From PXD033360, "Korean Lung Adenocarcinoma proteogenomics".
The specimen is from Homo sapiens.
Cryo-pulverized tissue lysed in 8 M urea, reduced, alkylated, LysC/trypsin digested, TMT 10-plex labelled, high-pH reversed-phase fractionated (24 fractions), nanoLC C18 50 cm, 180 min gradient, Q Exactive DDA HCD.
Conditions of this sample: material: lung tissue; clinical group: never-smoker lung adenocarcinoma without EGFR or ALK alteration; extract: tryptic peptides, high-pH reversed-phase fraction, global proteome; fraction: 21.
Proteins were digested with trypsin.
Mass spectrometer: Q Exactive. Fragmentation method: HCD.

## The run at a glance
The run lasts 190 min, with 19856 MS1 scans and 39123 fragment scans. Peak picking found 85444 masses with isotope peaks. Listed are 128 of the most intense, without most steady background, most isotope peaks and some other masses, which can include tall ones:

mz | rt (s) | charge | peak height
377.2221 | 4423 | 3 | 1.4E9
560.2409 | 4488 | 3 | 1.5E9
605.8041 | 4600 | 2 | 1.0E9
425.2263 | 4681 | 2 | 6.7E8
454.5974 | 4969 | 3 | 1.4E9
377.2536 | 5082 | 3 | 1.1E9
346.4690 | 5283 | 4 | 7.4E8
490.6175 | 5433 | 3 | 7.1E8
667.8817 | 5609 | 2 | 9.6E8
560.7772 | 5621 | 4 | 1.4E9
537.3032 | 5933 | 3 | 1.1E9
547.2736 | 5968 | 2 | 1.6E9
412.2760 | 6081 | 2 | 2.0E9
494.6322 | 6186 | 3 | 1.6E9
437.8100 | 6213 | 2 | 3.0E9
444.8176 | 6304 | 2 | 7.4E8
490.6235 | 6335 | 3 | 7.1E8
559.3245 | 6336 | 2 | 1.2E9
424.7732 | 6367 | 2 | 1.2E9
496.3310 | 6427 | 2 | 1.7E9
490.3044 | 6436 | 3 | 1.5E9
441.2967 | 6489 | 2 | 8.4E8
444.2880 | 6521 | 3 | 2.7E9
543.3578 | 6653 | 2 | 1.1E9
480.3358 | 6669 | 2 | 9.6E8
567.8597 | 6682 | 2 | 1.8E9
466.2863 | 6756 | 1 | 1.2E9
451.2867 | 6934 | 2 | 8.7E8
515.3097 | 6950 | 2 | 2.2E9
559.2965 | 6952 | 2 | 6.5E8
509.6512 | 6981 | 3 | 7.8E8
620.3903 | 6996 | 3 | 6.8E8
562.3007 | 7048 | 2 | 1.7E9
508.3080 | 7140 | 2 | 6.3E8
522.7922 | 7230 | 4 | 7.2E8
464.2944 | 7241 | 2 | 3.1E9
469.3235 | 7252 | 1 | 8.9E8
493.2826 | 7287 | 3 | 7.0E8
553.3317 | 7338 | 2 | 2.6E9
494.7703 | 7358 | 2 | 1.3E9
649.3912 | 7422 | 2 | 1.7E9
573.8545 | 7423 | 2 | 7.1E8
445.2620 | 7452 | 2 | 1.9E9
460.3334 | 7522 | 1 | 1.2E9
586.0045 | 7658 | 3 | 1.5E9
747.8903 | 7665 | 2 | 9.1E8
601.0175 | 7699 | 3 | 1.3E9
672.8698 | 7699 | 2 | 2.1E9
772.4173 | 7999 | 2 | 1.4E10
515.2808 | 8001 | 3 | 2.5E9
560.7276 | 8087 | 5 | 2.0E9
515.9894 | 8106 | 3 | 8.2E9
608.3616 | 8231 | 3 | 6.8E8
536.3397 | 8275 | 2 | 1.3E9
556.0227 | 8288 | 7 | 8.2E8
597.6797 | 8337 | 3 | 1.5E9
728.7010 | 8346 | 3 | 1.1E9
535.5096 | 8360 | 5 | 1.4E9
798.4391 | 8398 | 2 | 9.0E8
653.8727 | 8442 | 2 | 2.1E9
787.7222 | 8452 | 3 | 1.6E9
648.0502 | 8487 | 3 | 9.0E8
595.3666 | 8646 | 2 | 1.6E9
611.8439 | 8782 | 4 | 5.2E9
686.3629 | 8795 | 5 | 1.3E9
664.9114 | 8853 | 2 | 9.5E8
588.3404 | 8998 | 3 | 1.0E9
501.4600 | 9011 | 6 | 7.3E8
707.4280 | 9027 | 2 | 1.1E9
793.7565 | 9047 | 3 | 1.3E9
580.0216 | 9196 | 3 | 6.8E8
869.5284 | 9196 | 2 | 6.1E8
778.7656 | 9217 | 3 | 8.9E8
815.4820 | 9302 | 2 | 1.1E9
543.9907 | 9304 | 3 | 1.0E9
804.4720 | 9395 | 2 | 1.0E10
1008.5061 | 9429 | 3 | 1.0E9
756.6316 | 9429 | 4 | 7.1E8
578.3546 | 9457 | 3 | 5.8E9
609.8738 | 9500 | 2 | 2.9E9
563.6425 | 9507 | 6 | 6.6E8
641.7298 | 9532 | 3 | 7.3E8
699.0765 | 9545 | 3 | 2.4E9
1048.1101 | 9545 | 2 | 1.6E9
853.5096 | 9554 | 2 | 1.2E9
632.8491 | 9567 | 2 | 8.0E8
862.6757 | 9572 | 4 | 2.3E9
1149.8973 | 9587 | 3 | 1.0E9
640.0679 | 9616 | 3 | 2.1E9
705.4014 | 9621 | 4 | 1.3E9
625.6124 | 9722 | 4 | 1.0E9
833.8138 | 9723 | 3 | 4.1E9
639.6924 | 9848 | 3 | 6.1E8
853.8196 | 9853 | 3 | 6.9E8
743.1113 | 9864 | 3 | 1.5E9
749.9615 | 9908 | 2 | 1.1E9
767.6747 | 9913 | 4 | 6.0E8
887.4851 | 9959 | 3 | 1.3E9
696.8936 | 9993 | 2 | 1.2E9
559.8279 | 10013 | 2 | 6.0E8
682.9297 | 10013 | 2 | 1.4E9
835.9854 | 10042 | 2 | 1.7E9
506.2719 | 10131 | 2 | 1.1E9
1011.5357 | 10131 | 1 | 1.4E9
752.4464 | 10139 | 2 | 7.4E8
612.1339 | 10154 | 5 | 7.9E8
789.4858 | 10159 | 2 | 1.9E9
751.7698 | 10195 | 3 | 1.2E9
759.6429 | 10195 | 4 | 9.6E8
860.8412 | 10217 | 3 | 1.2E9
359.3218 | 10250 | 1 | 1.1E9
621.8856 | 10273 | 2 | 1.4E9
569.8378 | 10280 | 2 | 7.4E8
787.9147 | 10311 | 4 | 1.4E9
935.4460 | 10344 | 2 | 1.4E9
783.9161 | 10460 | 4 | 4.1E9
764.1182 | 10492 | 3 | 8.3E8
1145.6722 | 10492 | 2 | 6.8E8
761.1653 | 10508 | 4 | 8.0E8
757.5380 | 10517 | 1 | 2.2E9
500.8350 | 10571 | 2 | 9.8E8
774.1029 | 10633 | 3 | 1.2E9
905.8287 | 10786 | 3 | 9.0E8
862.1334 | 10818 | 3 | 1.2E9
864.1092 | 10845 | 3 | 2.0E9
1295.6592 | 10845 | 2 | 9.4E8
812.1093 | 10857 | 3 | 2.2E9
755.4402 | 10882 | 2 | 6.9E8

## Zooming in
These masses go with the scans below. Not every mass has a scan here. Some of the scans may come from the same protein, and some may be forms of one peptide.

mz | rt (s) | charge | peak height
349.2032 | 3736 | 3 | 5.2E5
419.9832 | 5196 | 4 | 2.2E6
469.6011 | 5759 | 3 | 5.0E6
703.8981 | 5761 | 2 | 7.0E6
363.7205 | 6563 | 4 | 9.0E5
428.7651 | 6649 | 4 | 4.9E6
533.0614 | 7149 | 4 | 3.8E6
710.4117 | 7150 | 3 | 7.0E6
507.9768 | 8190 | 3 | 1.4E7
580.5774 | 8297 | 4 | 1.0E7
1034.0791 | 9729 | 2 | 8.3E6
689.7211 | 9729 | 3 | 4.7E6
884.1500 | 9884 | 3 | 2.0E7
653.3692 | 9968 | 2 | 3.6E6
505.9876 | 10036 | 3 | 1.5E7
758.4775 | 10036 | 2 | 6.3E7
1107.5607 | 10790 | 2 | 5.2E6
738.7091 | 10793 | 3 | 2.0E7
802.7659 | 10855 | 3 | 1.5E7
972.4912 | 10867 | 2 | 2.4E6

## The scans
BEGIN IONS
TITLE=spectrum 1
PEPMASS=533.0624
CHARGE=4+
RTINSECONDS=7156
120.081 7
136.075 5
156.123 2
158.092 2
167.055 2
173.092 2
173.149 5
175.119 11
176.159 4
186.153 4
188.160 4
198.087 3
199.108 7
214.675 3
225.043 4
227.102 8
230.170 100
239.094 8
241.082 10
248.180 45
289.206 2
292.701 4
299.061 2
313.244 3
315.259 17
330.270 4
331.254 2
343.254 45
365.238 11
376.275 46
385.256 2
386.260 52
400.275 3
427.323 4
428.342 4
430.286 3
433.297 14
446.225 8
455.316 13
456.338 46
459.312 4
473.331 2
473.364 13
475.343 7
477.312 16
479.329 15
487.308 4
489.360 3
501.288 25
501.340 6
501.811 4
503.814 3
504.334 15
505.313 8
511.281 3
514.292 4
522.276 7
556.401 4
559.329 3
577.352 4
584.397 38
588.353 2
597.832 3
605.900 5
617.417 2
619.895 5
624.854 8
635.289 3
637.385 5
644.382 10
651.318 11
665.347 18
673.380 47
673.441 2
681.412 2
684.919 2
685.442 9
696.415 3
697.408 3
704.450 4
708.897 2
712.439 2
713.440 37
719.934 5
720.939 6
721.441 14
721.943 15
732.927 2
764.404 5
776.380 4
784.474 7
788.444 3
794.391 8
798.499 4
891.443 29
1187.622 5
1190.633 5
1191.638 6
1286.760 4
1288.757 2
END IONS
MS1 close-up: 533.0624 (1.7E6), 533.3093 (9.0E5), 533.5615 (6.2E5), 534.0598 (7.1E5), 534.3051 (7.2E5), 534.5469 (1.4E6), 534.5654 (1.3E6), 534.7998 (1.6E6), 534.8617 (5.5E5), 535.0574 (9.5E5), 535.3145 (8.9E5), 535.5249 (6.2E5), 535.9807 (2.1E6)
Candidate: (+229.16)-LIQEAPK(+229.16)PEC(+57.02)EK(+229.16)
Probability: 99%
Explained peaks:
mz,ion
230.170,whole tag
315.259,a1
343.254,b1
376.275,y1
428.342,a2
446.225,y5++
456.338,b2
487.308,y2-H2O
505.313,y2
556.401,a3
584.397,b3
619.895,b7++
624.854,y6++
665.347,y3
673.380,y7++
681.412,internal-PK(+229.16)PE
685.442,a4
696.415,b4-NH3
708.897,y8++
713.440,b4
776.380,y4-H2O
784.474,b5
794.391,y4
891.443,y5

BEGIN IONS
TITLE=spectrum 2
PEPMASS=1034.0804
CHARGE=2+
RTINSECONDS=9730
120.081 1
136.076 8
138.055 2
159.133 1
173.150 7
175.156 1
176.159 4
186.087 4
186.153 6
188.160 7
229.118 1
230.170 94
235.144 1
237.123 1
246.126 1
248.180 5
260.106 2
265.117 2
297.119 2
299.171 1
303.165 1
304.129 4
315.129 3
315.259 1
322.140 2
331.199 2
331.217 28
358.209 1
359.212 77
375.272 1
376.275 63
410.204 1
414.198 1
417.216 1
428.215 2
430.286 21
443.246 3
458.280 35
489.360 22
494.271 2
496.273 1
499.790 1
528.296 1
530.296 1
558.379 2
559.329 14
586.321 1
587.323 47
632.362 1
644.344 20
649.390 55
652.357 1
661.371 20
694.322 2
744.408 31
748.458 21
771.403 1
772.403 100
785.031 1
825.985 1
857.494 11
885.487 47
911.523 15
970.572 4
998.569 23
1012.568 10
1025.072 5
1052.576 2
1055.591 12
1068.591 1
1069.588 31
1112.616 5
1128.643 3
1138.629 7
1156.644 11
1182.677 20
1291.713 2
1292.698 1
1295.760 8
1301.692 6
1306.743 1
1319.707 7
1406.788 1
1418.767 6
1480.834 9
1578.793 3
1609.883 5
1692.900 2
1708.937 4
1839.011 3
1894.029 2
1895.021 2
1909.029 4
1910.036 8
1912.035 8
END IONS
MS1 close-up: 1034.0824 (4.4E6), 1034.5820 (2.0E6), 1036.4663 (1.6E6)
Candidate: (+229.16)-EVEGQILGTYVC(+57.02)IK(+229.16)
Probability: 99%
Explained peaks:
mz,ion
136.076,imm(Y)
186.087,internal-GQ
229.118,internal-VE
230.170,whole tag
237.123,internal-TY-CO
260.106,internal-VC(+57.02)
265.117,internal-TY
297.119,internal-EGQ-H2O
299.171,internal-GQI
304.129,internal-GTY-H2O
315.129,internal-EGQ
322.140,internal-GTY
331.217,a1
359.212,b1
376.275,y1
414.198,internal-VEGQ
428.215,internal-EGQI
430.286,a2
458.280,b2
489.360,y2
559.329,a3
587.323,b3
632.362,y3-NH3
644.344,b4
649.390,y3
744.408,a5
748.458,y4
772.403,b5
857.494,a6
885.487,b6
911.523,y5
970.572,a7
998.569,b7
1012.568,y6
1025.072,precursor-H2O++
1055.591,b8
1069.588,y7
1128.643,a9
1138.629,b9-H2O
1156.644,b9
1182.677,y8
1291.713,a10
1295.760,y9
1301.692,b10-H2O
1319.707,b10
1406.788,y10-NH3
1418.767,b11
1480.834,y11
1578.793,b12
1609.883,y12
1708.937,y13

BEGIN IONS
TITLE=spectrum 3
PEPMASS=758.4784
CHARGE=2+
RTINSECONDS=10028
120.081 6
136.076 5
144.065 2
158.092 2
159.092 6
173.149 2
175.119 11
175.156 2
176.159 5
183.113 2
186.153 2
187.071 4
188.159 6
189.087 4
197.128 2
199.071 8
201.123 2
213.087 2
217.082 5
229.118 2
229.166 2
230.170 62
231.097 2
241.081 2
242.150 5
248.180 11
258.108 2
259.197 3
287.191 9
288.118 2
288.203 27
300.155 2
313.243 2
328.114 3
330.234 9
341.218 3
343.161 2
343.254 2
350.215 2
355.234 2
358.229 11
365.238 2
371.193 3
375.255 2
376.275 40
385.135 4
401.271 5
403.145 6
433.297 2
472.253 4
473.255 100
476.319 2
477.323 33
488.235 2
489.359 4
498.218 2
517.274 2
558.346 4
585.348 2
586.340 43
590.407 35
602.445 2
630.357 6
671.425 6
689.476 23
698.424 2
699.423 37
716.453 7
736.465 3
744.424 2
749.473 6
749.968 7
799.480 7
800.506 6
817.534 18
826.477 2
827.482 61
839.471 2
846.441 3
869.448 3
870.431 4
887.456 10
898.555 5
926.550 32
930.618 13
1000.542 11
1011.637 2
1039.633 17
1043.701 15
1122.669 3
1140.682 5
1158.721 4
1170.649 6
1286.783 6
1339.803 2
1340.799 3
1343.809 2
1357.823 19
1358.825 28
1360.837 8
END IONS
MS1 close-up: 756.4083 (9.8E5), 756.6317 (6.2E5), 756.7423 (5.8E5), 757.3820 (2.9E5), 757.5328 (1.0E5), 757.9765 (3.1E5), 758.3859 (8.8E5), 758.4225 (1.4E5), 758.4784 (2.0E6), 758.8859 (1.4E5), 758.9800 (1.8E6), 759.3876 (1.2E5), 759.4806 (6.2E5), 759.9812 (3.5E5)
Candidate: (+229.16)-GADLLQVLTK(+229.16)
Probability: 99%
Explained peaks:
mz,ion
187.071,internal-AD
201.123,internal-DL-CO
229.118,internal-DL
230.170,whole tag
242.150,internal-LQ
259.197,a1
287.191,b1
300.155,internal-ADL
330.234,a2
341.218,internal-LQV
355.234,internal-LLQ
358.229,b2
376.275,y1
473.255,b3
477.323,y2
558.346,a4
586.340,b4
590.407,y3
671.425,a5
689.476,y4
699.423,b5
749.473,precursor-H2O++
749.968,precursor-NH3++
800.506,y5-NH3
817.534,y5
827.482,b6
898.555,a7
926.550,b7
930.618,y6
1011.637,a8
1039.633,b8
1043.701,y7
1122.669,b9-H2O
1140.682,b9
1158.721,y8

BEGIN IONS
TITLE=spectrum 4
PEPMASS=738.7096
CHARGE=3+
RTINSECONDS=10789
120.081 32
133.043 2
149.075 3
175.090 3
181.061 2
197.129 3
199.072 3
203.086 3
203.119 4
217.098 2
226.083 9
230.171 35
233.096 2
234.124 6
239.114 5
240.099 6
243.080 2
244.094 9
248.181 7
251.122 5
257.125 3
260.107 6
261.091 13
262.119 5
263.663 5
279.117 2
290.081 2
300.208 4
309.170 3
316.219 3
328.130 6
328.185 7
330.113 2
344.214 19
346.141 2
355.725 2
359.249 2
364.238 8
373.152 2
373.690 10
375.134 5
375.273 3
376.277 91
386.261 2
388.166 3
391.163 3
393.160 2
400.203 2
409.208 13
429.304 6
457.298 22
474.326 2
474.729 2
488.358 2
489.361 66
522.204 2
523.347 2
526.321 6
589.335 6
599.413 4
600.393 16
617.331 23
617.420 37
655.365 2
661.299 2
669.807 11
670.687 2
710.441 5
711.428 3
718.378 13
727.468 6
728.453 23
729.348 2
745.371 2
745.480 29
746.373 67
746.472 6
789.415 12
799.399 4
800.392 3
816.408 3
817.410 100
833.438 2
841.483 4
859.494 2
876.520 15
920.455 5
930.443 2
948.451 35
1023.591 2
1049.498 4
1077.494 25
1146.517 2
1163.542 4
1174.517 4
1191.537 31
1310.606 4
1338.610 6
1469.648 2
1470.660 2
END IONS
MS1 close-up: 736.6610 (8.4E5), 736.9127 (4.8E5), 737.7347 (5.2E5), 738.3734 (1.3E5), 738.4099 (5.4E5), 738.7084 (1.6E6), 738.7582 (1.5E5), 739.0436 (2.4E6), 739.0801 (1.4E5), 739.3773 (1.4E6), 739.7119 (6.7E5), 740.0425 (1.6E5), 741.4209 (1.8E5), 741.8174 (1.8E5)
Candidate: (+229.16)-NLC(+57.02)EAMENFMQQLK(+229.16)
Probability: 99%
Explained peaks:
mz,ion
120.081,imm(F)
133.043,imm(C(cam))
175.090,internal-AM-CO
203.086,internal-AM
226.083,internal-EN-H2O
230.171,whole tag
233.096,internal-ME-CO
234.124,internal-NF-CO
243.080,internal-ME-H2O
244.094,internal-EN
251.122,internal-FM-CO
257.125,internal-QQ
260.107,internal-MQ
261.091,internal-ME
262.119,internal-NF
279.117,internal-FM
290.081,internal-C(+57.02)E
316.219,a1
344.214,b1
359.249,y1-NH3
373.152,internal-ENF-H2O
375.134,internal-MEN
376.277,y1
388.166,internal-MQQ
391.163,internal-ENF
393.160,internal-NFM
429.304,a2
457.298,b2
489.361,y2
522.204,internal-MENF
589.335,a3
599.413,y3-H2O
600.393,y3-NH3
617.331,b3
617.420,y3
718.378,a4
727.468,y4-H2O
728.453,y4-NH3
729.348,b4-NH3
745.480,y4
746.373,b4
789.415,a5
799.399,y11++
817.410,b5
859.494,y5-NH3
876.520,y5
920.455,a6
930.443,b6-H2O
948.451,b6
1023.591,y6
1049.498,a7
1077.494,b7
1163.542,a8
1174.517,b8-NH3
1191.537,b8
1310.606,a9
1338.610,b9
1469.648,b10
1470.660,b10 M+1

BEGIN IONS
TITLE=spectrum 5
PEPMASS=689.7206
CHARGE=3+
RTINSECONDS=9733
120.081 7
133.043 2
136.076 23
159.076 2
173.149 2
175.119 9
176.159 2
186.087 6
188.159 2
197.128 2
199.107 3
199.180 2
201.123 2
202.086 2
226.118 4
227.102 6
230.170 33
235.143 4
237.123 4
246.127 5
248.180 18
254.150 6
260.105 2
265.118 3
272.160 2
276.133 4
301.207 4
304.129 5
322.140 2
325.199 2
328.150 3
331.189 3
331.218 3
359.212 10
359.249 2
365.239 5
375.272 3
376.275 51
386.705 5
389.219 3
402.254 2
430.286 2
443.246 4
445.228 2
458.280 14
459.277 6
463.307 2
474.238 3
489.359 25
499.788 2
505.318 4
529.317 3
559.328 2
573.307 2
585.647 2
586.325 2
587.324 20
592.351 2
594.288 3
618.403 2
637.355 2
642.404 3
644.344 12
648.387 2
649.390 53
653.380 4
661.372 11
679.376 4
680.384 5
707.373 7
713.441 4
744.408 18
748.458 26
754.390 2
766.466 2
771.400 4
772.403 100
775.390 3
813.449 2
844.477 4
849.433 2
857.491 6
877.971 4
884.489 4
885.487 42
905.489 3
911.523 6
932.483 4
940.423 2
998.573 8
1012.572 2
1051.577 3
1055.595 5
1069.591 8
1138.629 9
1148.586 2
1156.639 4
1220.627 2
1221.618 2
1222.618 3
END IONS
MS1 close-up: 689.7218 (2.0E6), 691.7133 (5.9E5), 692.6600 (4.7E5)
Same neutral mass as scan 2, in a different charge state and at about the same time. Recurring here: that scan's b9, y1, y2, y3, y4, y5, y6 and y7.
Candidate: (+229.16)-EVEGQILGTYVC(+57.02)IK(+229.16)
Probability: 99%
Explained peaks:
mz,ion
133.043,imm(C(cam))
136.076,imm(Y)
159.076,internal-GT
186.087,internal-GQ
230.170,whole tag
237.123,internal-TY-CO
254.150,internal-LGT-H2O
260.105,internal-VC(+57.02)
265.118,internal-TY
272.160,internal-LGT
304.129,internal-GTY-H2O
322.140,internal-GTY
325.199,y3++
331.218,a1
359.212,b1
359.249,y1-NH3
376.275,y1
430.286,a2
458.280,b2
489.359,y2
559.328,a3
587.324,b3
644.344,b4
648.387,y9++
649.390,y3
744.408,a5
748.458,y4
754.390,b5-H2O
772.403,b5
857.491,a6
885.487,b6
911.523,y5
998.573,b7
1012.572,y6
1051.577,y7-H2O
1055.595,b8
1069.591,y7
1138.629,b9-H2O
1156.639,b9

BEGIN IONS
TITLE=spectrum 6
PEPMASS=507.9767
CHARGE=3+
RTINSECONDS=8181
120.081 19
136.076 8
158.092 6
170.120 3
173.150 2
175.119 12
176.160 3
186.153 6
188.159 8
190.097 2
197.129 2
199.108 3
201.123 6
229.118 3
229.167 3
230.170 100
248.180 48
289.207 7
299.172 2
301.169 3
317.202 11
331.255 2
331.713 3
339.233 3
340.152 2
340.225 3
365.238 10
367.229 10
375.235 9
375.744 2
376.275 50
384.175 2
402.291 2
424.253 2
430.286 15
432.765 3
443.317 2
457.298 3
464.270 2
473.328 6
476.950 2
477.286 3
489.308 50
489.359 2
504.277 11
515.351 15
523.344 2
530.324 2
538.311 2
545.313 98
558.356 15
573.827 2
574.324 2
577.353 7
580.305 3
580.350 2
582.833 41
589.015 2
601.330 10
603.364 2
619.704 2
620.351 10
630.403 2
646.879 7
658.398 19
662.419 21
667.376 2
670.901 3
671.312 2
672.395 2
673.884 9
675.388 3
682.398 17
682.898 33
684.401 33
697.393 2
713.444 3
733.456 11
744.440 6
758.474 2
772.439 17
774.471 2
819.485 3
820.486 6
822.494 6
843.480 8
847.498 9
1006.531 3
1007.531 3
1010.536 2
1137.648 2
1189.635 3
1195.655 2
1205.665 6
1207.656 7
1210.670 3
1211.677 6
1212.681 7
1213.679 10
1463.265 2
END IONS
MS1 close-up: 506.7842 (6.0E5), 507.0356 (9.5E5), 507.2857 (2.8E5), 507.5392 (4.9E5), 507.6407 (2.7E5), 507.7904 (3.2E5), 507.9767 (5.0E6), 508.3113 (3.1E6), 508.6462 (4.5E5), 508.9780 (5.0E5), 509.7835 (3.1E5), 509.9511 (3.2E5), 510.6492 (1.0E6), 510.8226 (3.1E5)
Candidate: (+229.16)-SLDINAFRK(+229.16)
Probability: 99%
Explained peaks:
mz,ion
120.081,imm(F)
230.170,whole tag
289.207,a1
299.172,internal-INA
317.202,b1
331.713,y3-NH3++
340.225,y3++
367.229,y4-NH3++
375.744,y4++
376.275,y1
402.291,a2
424.253,y5-NH3++
430.286,b2
432.765,y5++
489.308,y6++
515.351,y2-NH3
538.311,y7-NH3++
545.313,b3
573.827,b8++
574.324,b8++ M+1
603.364,y8++
630.403,a4
658.398,b4
662.419,y3-NH3
733.456,y4-NH3
744.440,a5
772.439,b5
843.480,b6
847.498,y5-NH3

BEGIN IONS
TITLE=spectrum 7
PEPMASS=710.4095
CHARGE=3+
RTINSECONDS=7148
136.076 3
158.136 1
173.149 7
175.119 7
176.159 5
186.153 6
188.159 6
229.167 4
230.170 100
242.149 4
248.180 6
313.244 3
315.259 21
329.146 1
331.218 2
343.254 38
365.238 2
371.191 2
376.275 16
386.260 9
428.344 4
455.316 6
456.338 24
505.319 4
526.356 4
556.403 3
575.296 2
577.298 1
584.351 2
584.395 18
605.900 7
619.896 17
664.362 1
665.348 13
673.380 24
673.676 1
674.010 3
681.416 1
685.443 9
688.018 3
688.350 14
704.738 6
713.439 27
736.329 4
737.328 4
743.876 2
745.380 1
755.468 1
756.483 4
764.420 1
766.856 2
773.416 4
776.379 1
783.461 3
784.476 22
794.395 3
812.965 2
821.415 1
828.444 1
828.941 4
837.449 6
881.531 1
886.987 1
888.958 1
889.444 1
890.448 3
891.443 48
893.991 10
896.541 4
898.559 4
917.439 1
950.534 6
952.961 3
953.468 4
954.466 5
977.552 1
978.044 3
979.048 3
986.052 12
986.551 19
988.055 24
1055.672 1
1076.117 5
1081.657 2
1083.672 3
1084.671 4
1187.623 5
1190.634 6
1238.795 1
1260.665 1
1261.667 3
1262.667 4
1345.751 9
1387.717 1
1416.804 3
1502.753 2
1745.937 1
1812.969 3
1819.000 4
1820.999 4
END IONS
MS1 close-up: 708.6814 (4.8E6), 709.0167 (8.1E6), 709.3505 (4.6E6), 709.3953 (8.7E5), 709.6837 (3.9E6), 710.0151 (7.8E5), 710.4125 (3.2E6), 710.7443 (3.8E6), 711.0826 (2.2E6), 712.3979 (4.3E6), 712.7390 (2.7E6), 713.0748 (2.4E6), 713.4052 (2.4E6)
The same neutral mass as scan 1, in a different charge state and at about the same time. Shared peaks include scan 1's b5, b7++, y1, y2, y3, y4, y5 and y7++.
Candidate: (+229.16)-LIQEAPK(+229.16)PEC(+57.02)EK(+229.16)
Probability: 99%
Explained peaks:
mz,ion
230.170,whole tag
242.149,internal-IQ
315.259,a1
329.146,internal-QEA
343.254,b1
371.191,internal-IQE
376.275,y1
428.344,a2
455.316,internal-PK(+229.16)
456.338,b2
505.319,y2
526.356,internal-APK(+229.16)
556.403,a3
584.395,b3
619.896,b7++
665.348,y3
673.380,y7++
681.416,internal-PK(+229.16)PE
685.443,a4
704.738,precursor-NH3+++
713.439,b4
756.483,a5
764.420,y9-H2O++
773.416,y9++
776.379,y4-H2O
784.476,b5
794.395,y4
812.965,b10++
828.444,y10-H2O++
828.941,y10-NH3++
837.449,y10++
881.531,b6
891.443,y5
893.991,y11++
1238.795,b7
1345.751,y7

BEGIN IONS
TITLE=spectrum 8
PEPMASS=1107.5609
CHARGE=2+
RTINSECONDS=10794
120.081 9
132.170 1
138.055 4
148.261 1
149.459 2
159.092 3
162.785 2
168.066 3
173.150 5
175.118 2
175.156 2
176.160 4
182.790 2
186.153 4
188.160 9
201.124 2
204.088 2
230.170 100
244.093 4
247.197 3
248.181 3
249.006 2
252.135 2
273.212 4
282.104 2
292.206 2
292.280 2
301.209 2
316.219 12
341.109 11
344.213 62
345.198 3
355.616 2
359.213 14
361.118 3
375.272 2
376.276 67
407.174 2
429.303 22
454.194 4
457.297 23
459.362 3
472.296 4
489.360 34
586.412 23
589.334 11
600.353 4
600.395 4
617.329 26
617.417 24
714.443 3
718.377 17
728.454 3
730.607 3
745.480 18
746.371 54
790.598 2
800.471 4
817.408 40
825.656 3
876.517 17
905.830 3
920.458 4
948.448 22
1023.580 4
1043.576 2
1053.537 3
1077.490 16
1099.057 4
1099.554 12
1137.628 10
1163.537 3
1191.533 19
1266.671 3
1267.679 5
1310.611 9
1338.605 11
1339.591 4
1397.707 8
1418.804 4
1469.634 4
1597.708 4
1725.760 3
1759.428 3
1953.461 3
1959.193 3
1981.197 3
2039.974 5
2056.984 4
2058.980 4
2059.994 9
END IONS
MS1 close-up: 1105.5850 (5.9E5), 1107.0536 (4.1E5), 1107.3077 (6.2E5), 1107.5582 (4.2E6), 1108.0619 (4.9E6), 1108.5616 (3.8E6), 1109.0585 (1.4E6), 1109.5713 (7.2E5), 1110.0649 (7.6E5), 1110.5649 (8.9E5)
Same neutral mass as scan 4, at another charge and at about the same time. Shared peaks include that scan's b9, b10, y1, y2, y3, y4, y5 and y6.
Candidate: (+229.16)-NLC(+57.02)EAMENFMQQLK(+229.16)
Probability: 99%
Explained peaks:
mz,ion
120.081,imm(F)
230.170,whole tag
244.093,internal-EN
316.219,a1
344.213,b1
361.118,internal-C(+57.02)EA
376.276,y1
407.174,internal-FMQ
429.303,a2
457.297,b2
489.360,y2
589.334,a3
600.395,y3-NH3
617.329,b3
617.417,y3
718.377,a4
728.454,y4-NH3
745.480,y4
746.371,b4
817.408,b5
876.517,y5
920.458,a6
948.448,b6
1023.580,y6
1077.490,b7
1137.628,y7
1163.537,a8
1191.533,b8
1266.671,y8
1267.679,y8 M+1
1310.611,a9
1338.605,b9
1397.707,y9
1469.634,b10
1597.708,b11
1725.760,b12

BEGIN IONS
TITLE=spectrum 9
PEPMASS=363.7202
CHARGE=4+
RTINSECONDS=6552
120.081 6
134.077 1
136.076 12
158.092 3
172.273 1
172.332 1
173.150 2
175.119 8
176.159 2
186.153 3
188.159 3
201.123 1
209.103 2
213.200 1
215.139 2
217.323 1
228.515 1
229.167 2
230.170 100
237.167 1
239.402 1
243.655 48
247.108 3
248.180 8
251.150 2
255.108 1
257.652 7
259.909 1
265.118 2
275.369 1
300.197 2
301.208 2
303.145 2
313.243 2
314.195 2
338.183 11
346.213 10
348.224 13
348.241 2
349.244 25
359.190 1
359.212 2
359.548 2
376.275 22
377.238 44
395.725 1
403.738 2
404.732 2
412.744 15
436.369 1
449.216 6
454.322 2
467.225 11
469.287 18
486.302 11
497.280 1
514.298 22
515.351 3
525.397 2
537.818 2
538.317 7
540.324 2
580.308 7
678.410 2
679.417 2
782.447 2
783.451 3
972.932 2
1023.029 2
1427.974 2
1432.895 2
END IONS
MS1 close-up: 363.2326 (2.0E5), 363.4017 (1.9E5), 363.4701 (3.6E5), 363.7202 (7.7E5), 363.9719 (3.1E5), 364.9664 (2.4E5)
Candidate: (+229.16)-FHLEYRK(+229.16) via the M+1 peak
Probability: 99%
Explained peaks:
mz,ion
120.081,imm(F)
136.076,imm(Y)
230.170,whole tag
251.150,internal-HL
257.652,b2++
314.195,b3++
348.224,y3++
349.244,a1
359.212,precursor-NH3++++
376.275,y1
377.238,b1
403.738,y4-H2O++
412.744,y4++
449.216,internal-EYR
469.287,y5++
486.302,a2
514.298,b2
515.351,y2-NH3
537.818,y6++
538.317,y6++ M+1
678.410,y3-NH3
679.417,y3-NH3 M+1

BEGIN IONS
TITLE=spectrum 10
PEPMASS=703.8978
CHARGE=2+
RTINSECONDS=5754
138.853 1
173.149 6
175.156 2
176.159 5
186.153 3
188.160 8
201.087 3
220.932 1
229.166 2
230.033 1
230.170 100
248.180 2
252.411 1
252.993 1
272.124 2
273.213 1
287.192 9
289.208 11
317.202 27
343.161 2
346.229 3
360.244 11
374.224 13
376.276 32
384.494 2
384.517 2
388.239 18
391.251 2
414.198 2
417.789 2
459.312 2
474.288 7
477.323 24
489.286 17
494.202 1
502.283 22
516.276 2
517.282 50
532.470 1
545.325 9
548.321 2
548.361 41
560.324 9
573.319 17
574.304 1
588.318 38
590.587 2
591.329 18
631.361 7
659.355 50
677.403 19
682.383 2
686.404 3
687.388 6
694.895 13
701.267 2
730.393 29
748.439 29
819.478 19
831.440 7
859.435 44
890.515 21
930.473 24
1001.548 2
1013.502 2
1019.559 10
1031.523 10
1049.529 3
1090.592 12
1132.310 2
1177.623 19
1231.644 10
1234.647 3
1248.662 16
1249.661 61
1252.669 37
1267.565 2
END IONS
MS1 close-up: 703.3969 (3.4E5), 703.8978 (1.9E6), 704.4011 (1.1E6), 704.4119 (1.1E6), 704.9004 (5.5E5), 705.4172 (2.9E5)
Candidate: (+229.16)-SAEAAAEATK(+229.16)
Probability: 99%
Explained peaks:
mz,ion
201.087,internal-AE
230.170,whole tag
272.124,internal-AEA
289.208,a1
317.202,b1
343.161,internal-AEAA
360.244,a2
376.276,y1
388.239,b2
459.312,y2-H2O
477.323,y2
489.286,a3
517.282,b3
548.361,y3
560.324,a4
588.318,b4
631.361,a5
659.355,b5
677.403,y4
694.895,precursor-H2O++
730.393,b6
748.439,y5
819.478,y6
831.440,a7
859.435,b7
890.515,y7
930.473,b8
1001.548,y8-H2O
1013.502,b9-H2O
1019.559,y8
1031.523,b9
1090.592,y9

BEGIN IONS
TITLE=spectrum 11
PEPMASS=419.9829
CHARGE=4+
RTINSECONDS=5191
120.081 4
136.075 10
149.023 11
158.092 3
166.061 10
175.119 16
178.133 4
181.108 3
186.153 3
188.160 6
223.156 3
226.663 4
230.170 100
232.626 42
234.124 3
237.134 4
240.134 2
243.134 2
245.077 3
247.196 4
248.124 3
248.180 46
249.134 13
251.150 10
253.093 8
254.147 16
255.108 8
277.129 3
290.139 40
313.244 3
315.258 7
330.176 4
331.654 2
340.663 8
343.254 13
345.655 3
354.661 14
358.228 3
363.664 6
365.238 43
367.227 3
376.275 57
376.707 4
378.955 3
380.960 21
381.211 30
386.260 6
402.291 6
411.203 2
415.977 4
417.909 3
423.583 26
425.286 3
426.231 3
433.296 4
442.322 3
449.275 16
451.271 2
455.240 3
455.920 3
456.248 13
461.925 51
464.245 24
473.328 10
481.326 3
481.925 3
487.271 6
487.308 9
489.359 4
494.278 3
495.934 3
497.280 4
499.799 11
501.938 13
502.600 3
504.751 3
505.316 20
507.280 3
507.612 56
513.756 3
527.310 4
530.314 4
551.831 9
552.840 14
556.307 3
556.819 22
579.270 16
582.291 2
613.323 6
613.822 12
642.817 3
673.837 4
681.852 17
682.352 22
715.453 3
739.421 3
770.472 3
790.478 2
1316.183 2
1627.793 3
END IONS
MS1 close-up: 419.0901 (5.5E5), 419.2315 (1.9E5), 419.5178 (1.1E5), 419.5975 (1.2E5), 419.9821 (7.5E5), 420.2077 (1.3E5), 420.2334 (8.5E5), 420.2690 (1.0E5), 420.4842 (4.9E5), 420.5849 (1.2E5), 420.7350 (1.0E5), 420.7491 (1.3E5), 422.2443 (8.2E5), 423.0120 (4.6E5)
Candidate: no confident match

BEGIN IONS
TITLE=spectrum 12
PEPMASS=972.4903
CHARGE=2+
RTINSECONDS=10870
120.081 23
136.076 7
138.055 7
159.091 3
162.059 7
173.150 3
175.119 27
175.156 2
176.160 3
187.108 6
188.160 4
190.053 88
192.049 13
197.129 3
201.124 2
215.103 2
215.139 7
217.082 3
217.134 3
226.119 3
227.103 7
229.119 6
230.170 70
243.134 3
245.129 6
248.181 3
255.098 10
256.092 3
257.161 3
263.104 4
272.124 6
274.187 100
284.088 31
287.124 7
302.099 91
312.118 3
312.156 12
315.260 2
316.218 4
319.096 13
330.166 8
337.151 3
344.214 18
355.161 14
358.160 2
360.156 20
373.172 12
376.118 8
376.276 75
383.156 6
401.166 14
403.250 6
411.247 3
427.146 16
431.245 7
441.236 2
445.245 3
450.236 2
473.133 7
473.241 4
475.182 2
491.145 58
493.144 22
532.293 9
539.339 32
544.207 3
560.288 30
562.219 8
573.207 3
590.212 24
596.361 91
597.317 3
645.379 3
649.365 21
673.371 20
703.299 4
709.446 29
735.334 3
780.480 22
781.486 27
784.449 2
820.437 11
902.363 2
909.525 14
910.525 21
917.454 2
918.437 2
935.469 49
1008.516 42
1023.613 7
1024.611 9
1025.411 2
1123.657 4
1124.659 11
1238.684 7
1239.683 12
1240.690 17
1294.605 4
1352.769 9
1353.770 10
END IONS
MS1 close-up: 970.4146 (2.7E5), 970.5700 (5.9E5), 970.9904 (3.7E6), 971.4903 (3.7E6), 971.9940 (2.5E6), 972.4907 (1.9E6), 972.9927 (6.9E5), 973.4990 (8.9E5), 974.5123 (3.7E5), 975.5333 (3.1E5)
Candidate: not identified

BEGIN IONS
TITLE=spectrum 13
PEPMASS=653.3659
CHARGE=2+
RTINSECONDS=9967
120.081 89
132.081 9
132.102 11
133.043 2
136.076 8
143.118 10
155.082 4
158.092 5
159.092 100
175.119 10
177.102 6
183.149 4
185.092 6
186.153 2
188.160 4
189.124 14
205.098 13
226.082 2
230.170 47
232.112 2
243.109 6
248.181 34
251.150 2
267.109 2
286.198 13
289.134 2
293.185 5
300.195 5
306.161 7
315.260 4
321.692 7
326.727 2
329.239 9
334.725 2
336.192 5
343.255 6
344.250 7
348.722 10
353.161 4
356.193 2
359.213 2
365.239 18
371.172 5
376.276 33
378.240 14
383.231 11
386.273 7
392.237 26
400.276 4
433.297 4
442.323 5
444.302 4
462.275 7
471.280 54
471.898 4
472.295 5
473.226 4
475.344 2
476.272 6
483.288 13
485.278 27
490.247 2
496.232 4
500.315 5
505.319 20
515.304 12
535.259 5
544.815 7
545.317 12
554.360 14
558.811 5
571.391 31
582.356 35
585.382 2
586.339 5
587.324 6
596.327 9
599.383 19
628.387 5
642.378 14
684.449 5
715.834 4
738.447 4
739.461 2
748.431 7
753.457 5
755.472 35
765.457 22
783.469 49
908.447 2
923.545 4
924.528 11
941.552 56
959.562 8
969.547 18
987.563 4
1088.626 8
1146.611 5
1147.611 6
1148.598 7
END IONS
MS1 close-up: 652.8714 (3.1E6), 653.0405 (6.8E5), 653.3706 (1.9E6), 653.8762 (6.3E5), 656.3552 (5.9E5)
Candidate: (+229.16)-RGGVPSWFGL via the M+1 peak
Probability: 90%
Explained peaks:
mz,ion
120.081,imm(F)
132.102,y1
159.092,imm(W)
189.124,y2
230.170,whole tag
336.192,y3
348.722,b5++
353.161,internal-PSW-H2O
371.172,internal-PSW
383.231,b6-H2O++
386.273,b1
392.237,b6++
476.272,b7-H2O++
483.288,b3-NH3
485.278,b7++
500.315,b3
558.811,b8++
571.391,a4
582.356,b4-NH3
587.324,b9++
599.383,b4
755.472,a6
765.457,b6-H2O
783.469,b6
941.552,a7
969.547,b7

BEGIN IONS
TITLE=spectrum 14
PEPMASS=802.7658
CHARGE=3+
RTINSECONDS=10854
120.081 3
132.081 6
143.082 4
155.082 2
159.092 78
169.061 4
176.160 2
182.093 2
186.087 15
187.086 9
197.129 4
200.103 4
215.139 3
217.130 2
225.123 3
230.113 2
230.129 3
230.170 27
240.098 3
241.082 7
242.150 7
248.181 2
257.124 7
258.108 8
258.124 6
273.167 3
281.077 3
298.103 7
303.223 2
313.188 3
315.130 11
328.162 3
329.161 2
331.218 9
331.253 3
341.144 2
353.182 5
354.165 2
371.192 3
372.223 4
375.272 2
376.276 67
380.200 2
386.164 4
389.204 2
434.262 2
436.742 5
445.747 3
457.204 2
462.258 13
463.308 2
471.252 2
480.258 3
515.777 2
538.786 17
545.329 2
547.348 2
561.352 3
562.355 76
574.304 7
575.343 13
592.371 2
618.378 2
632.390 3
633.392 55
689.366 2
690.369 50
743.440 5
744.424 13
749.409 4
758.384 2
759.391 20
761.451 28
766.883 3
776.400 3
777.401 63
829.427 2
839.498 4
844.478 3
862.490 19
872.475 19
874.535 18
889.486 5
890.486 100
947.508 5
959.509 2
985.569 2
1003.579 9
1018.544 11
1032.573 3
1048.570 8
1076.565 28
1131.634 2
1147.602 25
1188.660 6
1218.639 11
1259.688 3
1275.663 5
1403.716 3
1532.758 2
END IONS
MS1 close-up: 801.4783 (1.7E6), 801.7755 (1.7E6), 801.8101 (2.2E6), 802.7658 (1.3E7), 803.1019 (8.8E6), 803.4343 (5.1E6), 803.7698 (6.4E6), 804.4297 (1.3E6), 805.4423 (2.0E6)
Candidate: (+229.16)-TMLDSLWAAGQELQAWK(+229.16)
Probability: 99%
Explained peaks:
mz,ion
143.082,internal-AA
159.092,imm(W)
186.087,internal-GQ
200.103,internal-QA
230.113,internal-QE-CO
230.129,internal-WA-CO
230.170,whole tag
240.098,internal-QE-H2O
242.150,internal-LQ
257.124,internal-AGQ
258.108,internal-QE
258.124,internal-WA
273.167,y2-NH3++
303.223,a1
313.188,internal-LQA
315.130,internal-GQE
328.162,internal-AAGQ
329.161,internal-WAA
331.218,b1
353.182,internal-QEL-H2O
371.192,internal-QEL
376.276,y1
386.164,internal-AGQE
434.262,a2
462.258,b2
545.329,y2-NH3
547.348,a3
562.355,y2
575.343,b3
633.392,y3
690.369,b4
743.440,y4-H2O
744.424,y4-NH3
749.409,a5
759.391,b5-H2O
761.451,y4
777.401,b5
862.490,a6
872.475,b6-H2O
874.535,y5
890.486,b6
985.569,y6-H2O
1003.579,y6
1048.570,a7
1076.565,b7
1131.634,y7
1147.602,b8
1188.660,y8
1218.639,b9
1259.688,y9
1275.663,b10
1403.716,b11
1532.758,b12

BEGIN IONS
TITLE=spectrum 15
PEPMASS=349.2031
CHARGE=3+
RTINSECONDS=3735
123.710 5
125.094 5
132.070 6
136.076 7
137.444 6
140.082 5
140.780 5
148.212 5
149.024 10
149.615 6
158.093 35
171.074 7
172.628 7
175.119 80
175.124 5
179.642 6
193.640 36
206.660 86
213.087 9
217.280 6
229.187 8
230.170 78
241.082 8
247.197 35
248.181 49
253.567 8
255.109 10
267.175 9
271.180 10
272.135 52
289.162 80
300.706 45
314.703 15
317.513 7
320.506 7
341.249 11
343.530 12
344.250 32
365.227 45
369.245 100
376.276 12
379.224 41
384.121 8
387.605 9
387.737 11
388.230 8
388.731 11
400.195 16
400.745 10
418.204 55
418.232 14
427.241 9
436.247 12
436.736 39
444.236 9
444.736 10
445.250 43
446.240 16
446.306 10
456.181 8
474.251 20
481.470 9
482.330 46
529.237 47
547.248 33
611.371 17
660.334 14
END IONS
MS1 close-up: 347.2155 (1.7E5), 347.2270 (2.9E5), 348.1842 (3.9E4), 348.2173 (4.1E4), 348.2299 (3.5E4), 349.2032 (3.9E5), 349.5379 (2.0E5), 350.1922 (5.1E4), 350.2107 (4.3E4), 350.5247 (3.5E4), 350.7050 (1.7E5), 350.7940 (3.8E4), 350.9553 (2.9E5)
Candidate: (+229.16)-RLEEGGR
Probability: 60%
Could also be: (+229.16)-RLEGEGR (confidence 15%)
The order of two neighbouring residues is in doubt.
Explained peaks for the first candidate:
mz,ion
158.093,y1-NH3
175.119,y1
193.640,b1++
230.170,whole tag
272.135,y3-NH3
289.162,y3
314.703,b3++
343.530,precursor-NH3+++
379.224,b4++
400.195,y4-H2O
418.204,y4
427.241,b6-H2O++
436.247,b6++
482.330,b2-NH3
529.237,y5-H2O
547.248,y5
611.371,b3-NH3
660.334,y6

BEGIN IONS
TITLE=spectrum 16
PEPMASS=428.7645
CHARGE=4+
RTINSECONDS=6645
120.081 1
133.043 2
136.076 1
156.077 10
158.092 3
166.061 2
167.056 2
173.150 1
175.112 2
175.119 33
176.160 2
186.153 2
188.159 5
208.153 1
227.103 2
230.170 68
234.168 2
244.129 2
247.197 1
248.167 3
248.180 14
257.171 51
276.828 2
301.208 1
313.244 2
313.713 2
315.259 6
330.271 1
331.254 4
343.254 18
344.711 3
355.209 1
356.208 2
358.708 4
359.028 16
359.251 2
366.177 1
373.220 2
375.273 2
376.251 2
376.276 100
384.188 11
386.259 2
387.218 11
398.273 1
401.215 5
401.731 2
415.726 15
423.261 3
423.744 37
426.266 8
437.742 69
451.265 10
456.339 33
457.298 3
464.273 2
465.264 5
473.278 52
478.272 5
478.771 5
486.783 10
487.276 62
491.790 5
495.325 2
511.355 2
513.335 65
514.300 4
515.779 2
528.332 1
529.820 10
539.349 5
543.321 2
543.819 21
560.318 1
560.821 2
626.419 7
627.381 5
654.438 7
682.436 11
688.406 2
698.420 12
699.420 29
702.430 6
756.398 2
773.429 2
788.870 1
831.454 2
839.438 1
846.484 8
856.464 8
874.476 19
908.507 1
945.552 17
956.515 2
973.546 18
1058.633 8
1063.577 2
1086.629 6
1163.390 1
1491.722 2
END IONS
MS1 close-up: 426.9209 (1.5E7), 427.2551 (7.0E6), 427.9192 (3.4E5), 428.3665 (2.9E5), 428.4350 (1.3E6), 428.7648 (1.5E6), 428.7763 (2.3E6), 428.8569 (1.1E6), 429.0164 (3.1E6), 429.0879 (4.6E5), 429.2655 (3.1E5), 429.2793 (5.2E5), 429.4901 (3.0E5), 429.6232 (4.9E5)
Candidate: (+229.16)-RGLC(+57.02)GTVLIHK(+229.16)
Probability: 99%
Explained peaks:
mz,ion
133.043,imm(C(cam))
230.170,whole tag
257.171,y2++
313.713,y3++
358.708,b4++
359.251,y1-NH3
376.276,y1
387.218,b5++
426.266,b2-NH3
437.742,b6++
478.272,b7-H2O++
478.771,b7-H2O++ M+1
487.276,b7++
495.325,y2-H2O
513.335,y2
539.349,b3-NH3
543.819,b8++
626.419,y3
756.398,b5-NH3
773.429,b5
846.484,a6
856.464,b6-H2O
874.476,b6
945.552,a7
956.515,b7-NH3
973.546,b7
1058.633,a8
1086.629,b8

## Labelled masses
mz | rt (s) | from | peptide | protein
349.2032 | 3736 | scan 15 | (+229.16)-RLEEGGR (uncertain) | -
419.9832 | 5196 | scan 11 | unlabelled | -
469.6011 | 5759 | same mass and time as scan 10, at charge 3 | (+229.16)-SAEAAAEATK(+229.16) | TKFC
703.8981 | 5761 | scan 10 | (+229.16)-SAEAAAEATK(+229.16) | TKFC
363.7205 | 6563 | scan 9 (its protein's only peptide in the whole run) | (+229.16)-FHLEYRK(+229.16) via the M+1 peak | DYSF (rests on one peptide)
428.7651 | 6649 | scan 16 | (+229.16)-RGLC(+57.02)GTVLIHK(+229.16) | TKFC
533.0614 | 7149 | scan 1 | (+229.16)-LIQEAPK(+229.16)PEC(+57.02)EK(+229.16) | C4BPB
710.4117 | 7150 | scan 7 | (+229.16)-LIQEAPK(+229.16)PEC(+57.02)EK(+229.16) | C4BPB
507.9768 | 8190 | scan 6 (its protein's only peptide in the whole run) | (+229.16)-SLDINAFRK(+229.16) | SMAP2 (rests on one peptide)
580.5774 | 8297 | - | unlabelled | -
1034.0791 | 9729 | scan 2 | (+229.16)-EVEGQILGTYVC(+57.02)IK(+229.16) | C4BPB
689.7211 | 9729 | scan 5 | (+229.16)-EVEGQILGTYVC(+57.02)IK(+229.16) | C4BPB
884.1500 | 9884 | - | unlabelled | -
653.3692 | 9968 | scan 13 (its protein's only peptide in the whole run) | (+229.16)-RGGVPSWFGL via the M+1 peak | MRPL23 (rests on one peptide)
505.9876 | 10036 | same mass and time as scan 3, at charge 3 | (+229.16)-GADLLQVLTK(+229.16) | TKFC
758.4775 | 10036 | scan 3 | (+229.16)-GADLLQVLTK(+229.16) | TKFC
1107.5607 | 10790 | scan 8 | (+229.16)-NLC(+57.02)EAMENFMQQLK(+229.16) | C4BPB
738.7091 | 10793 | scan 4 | (+229.16)-NLC(+57.02)EAMENFMQQLK(+229.16) | C4BPB
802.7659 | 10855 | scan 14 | (+229.16)-TMLDSLWAAGQELQAWK(+229.16) | TKFC
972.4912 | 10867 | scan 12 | unlabelled | -

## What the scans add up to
- Scans 1, 2, 4, 5, 7 and 8: 3 peptides of C4b-binding protein beta chain (C4BPB, P20851). These scans cover residues 38-51, 193-204 and 214-227 of its 252 residues.
- Scans 3, 10, 14 and 16: 4 peptides of Triokinase/FMN cyclase (TKFC, Q3LXA3). These scans cover residues 152-162, 494-510, 513-522 and 526-535 of its 575 residues.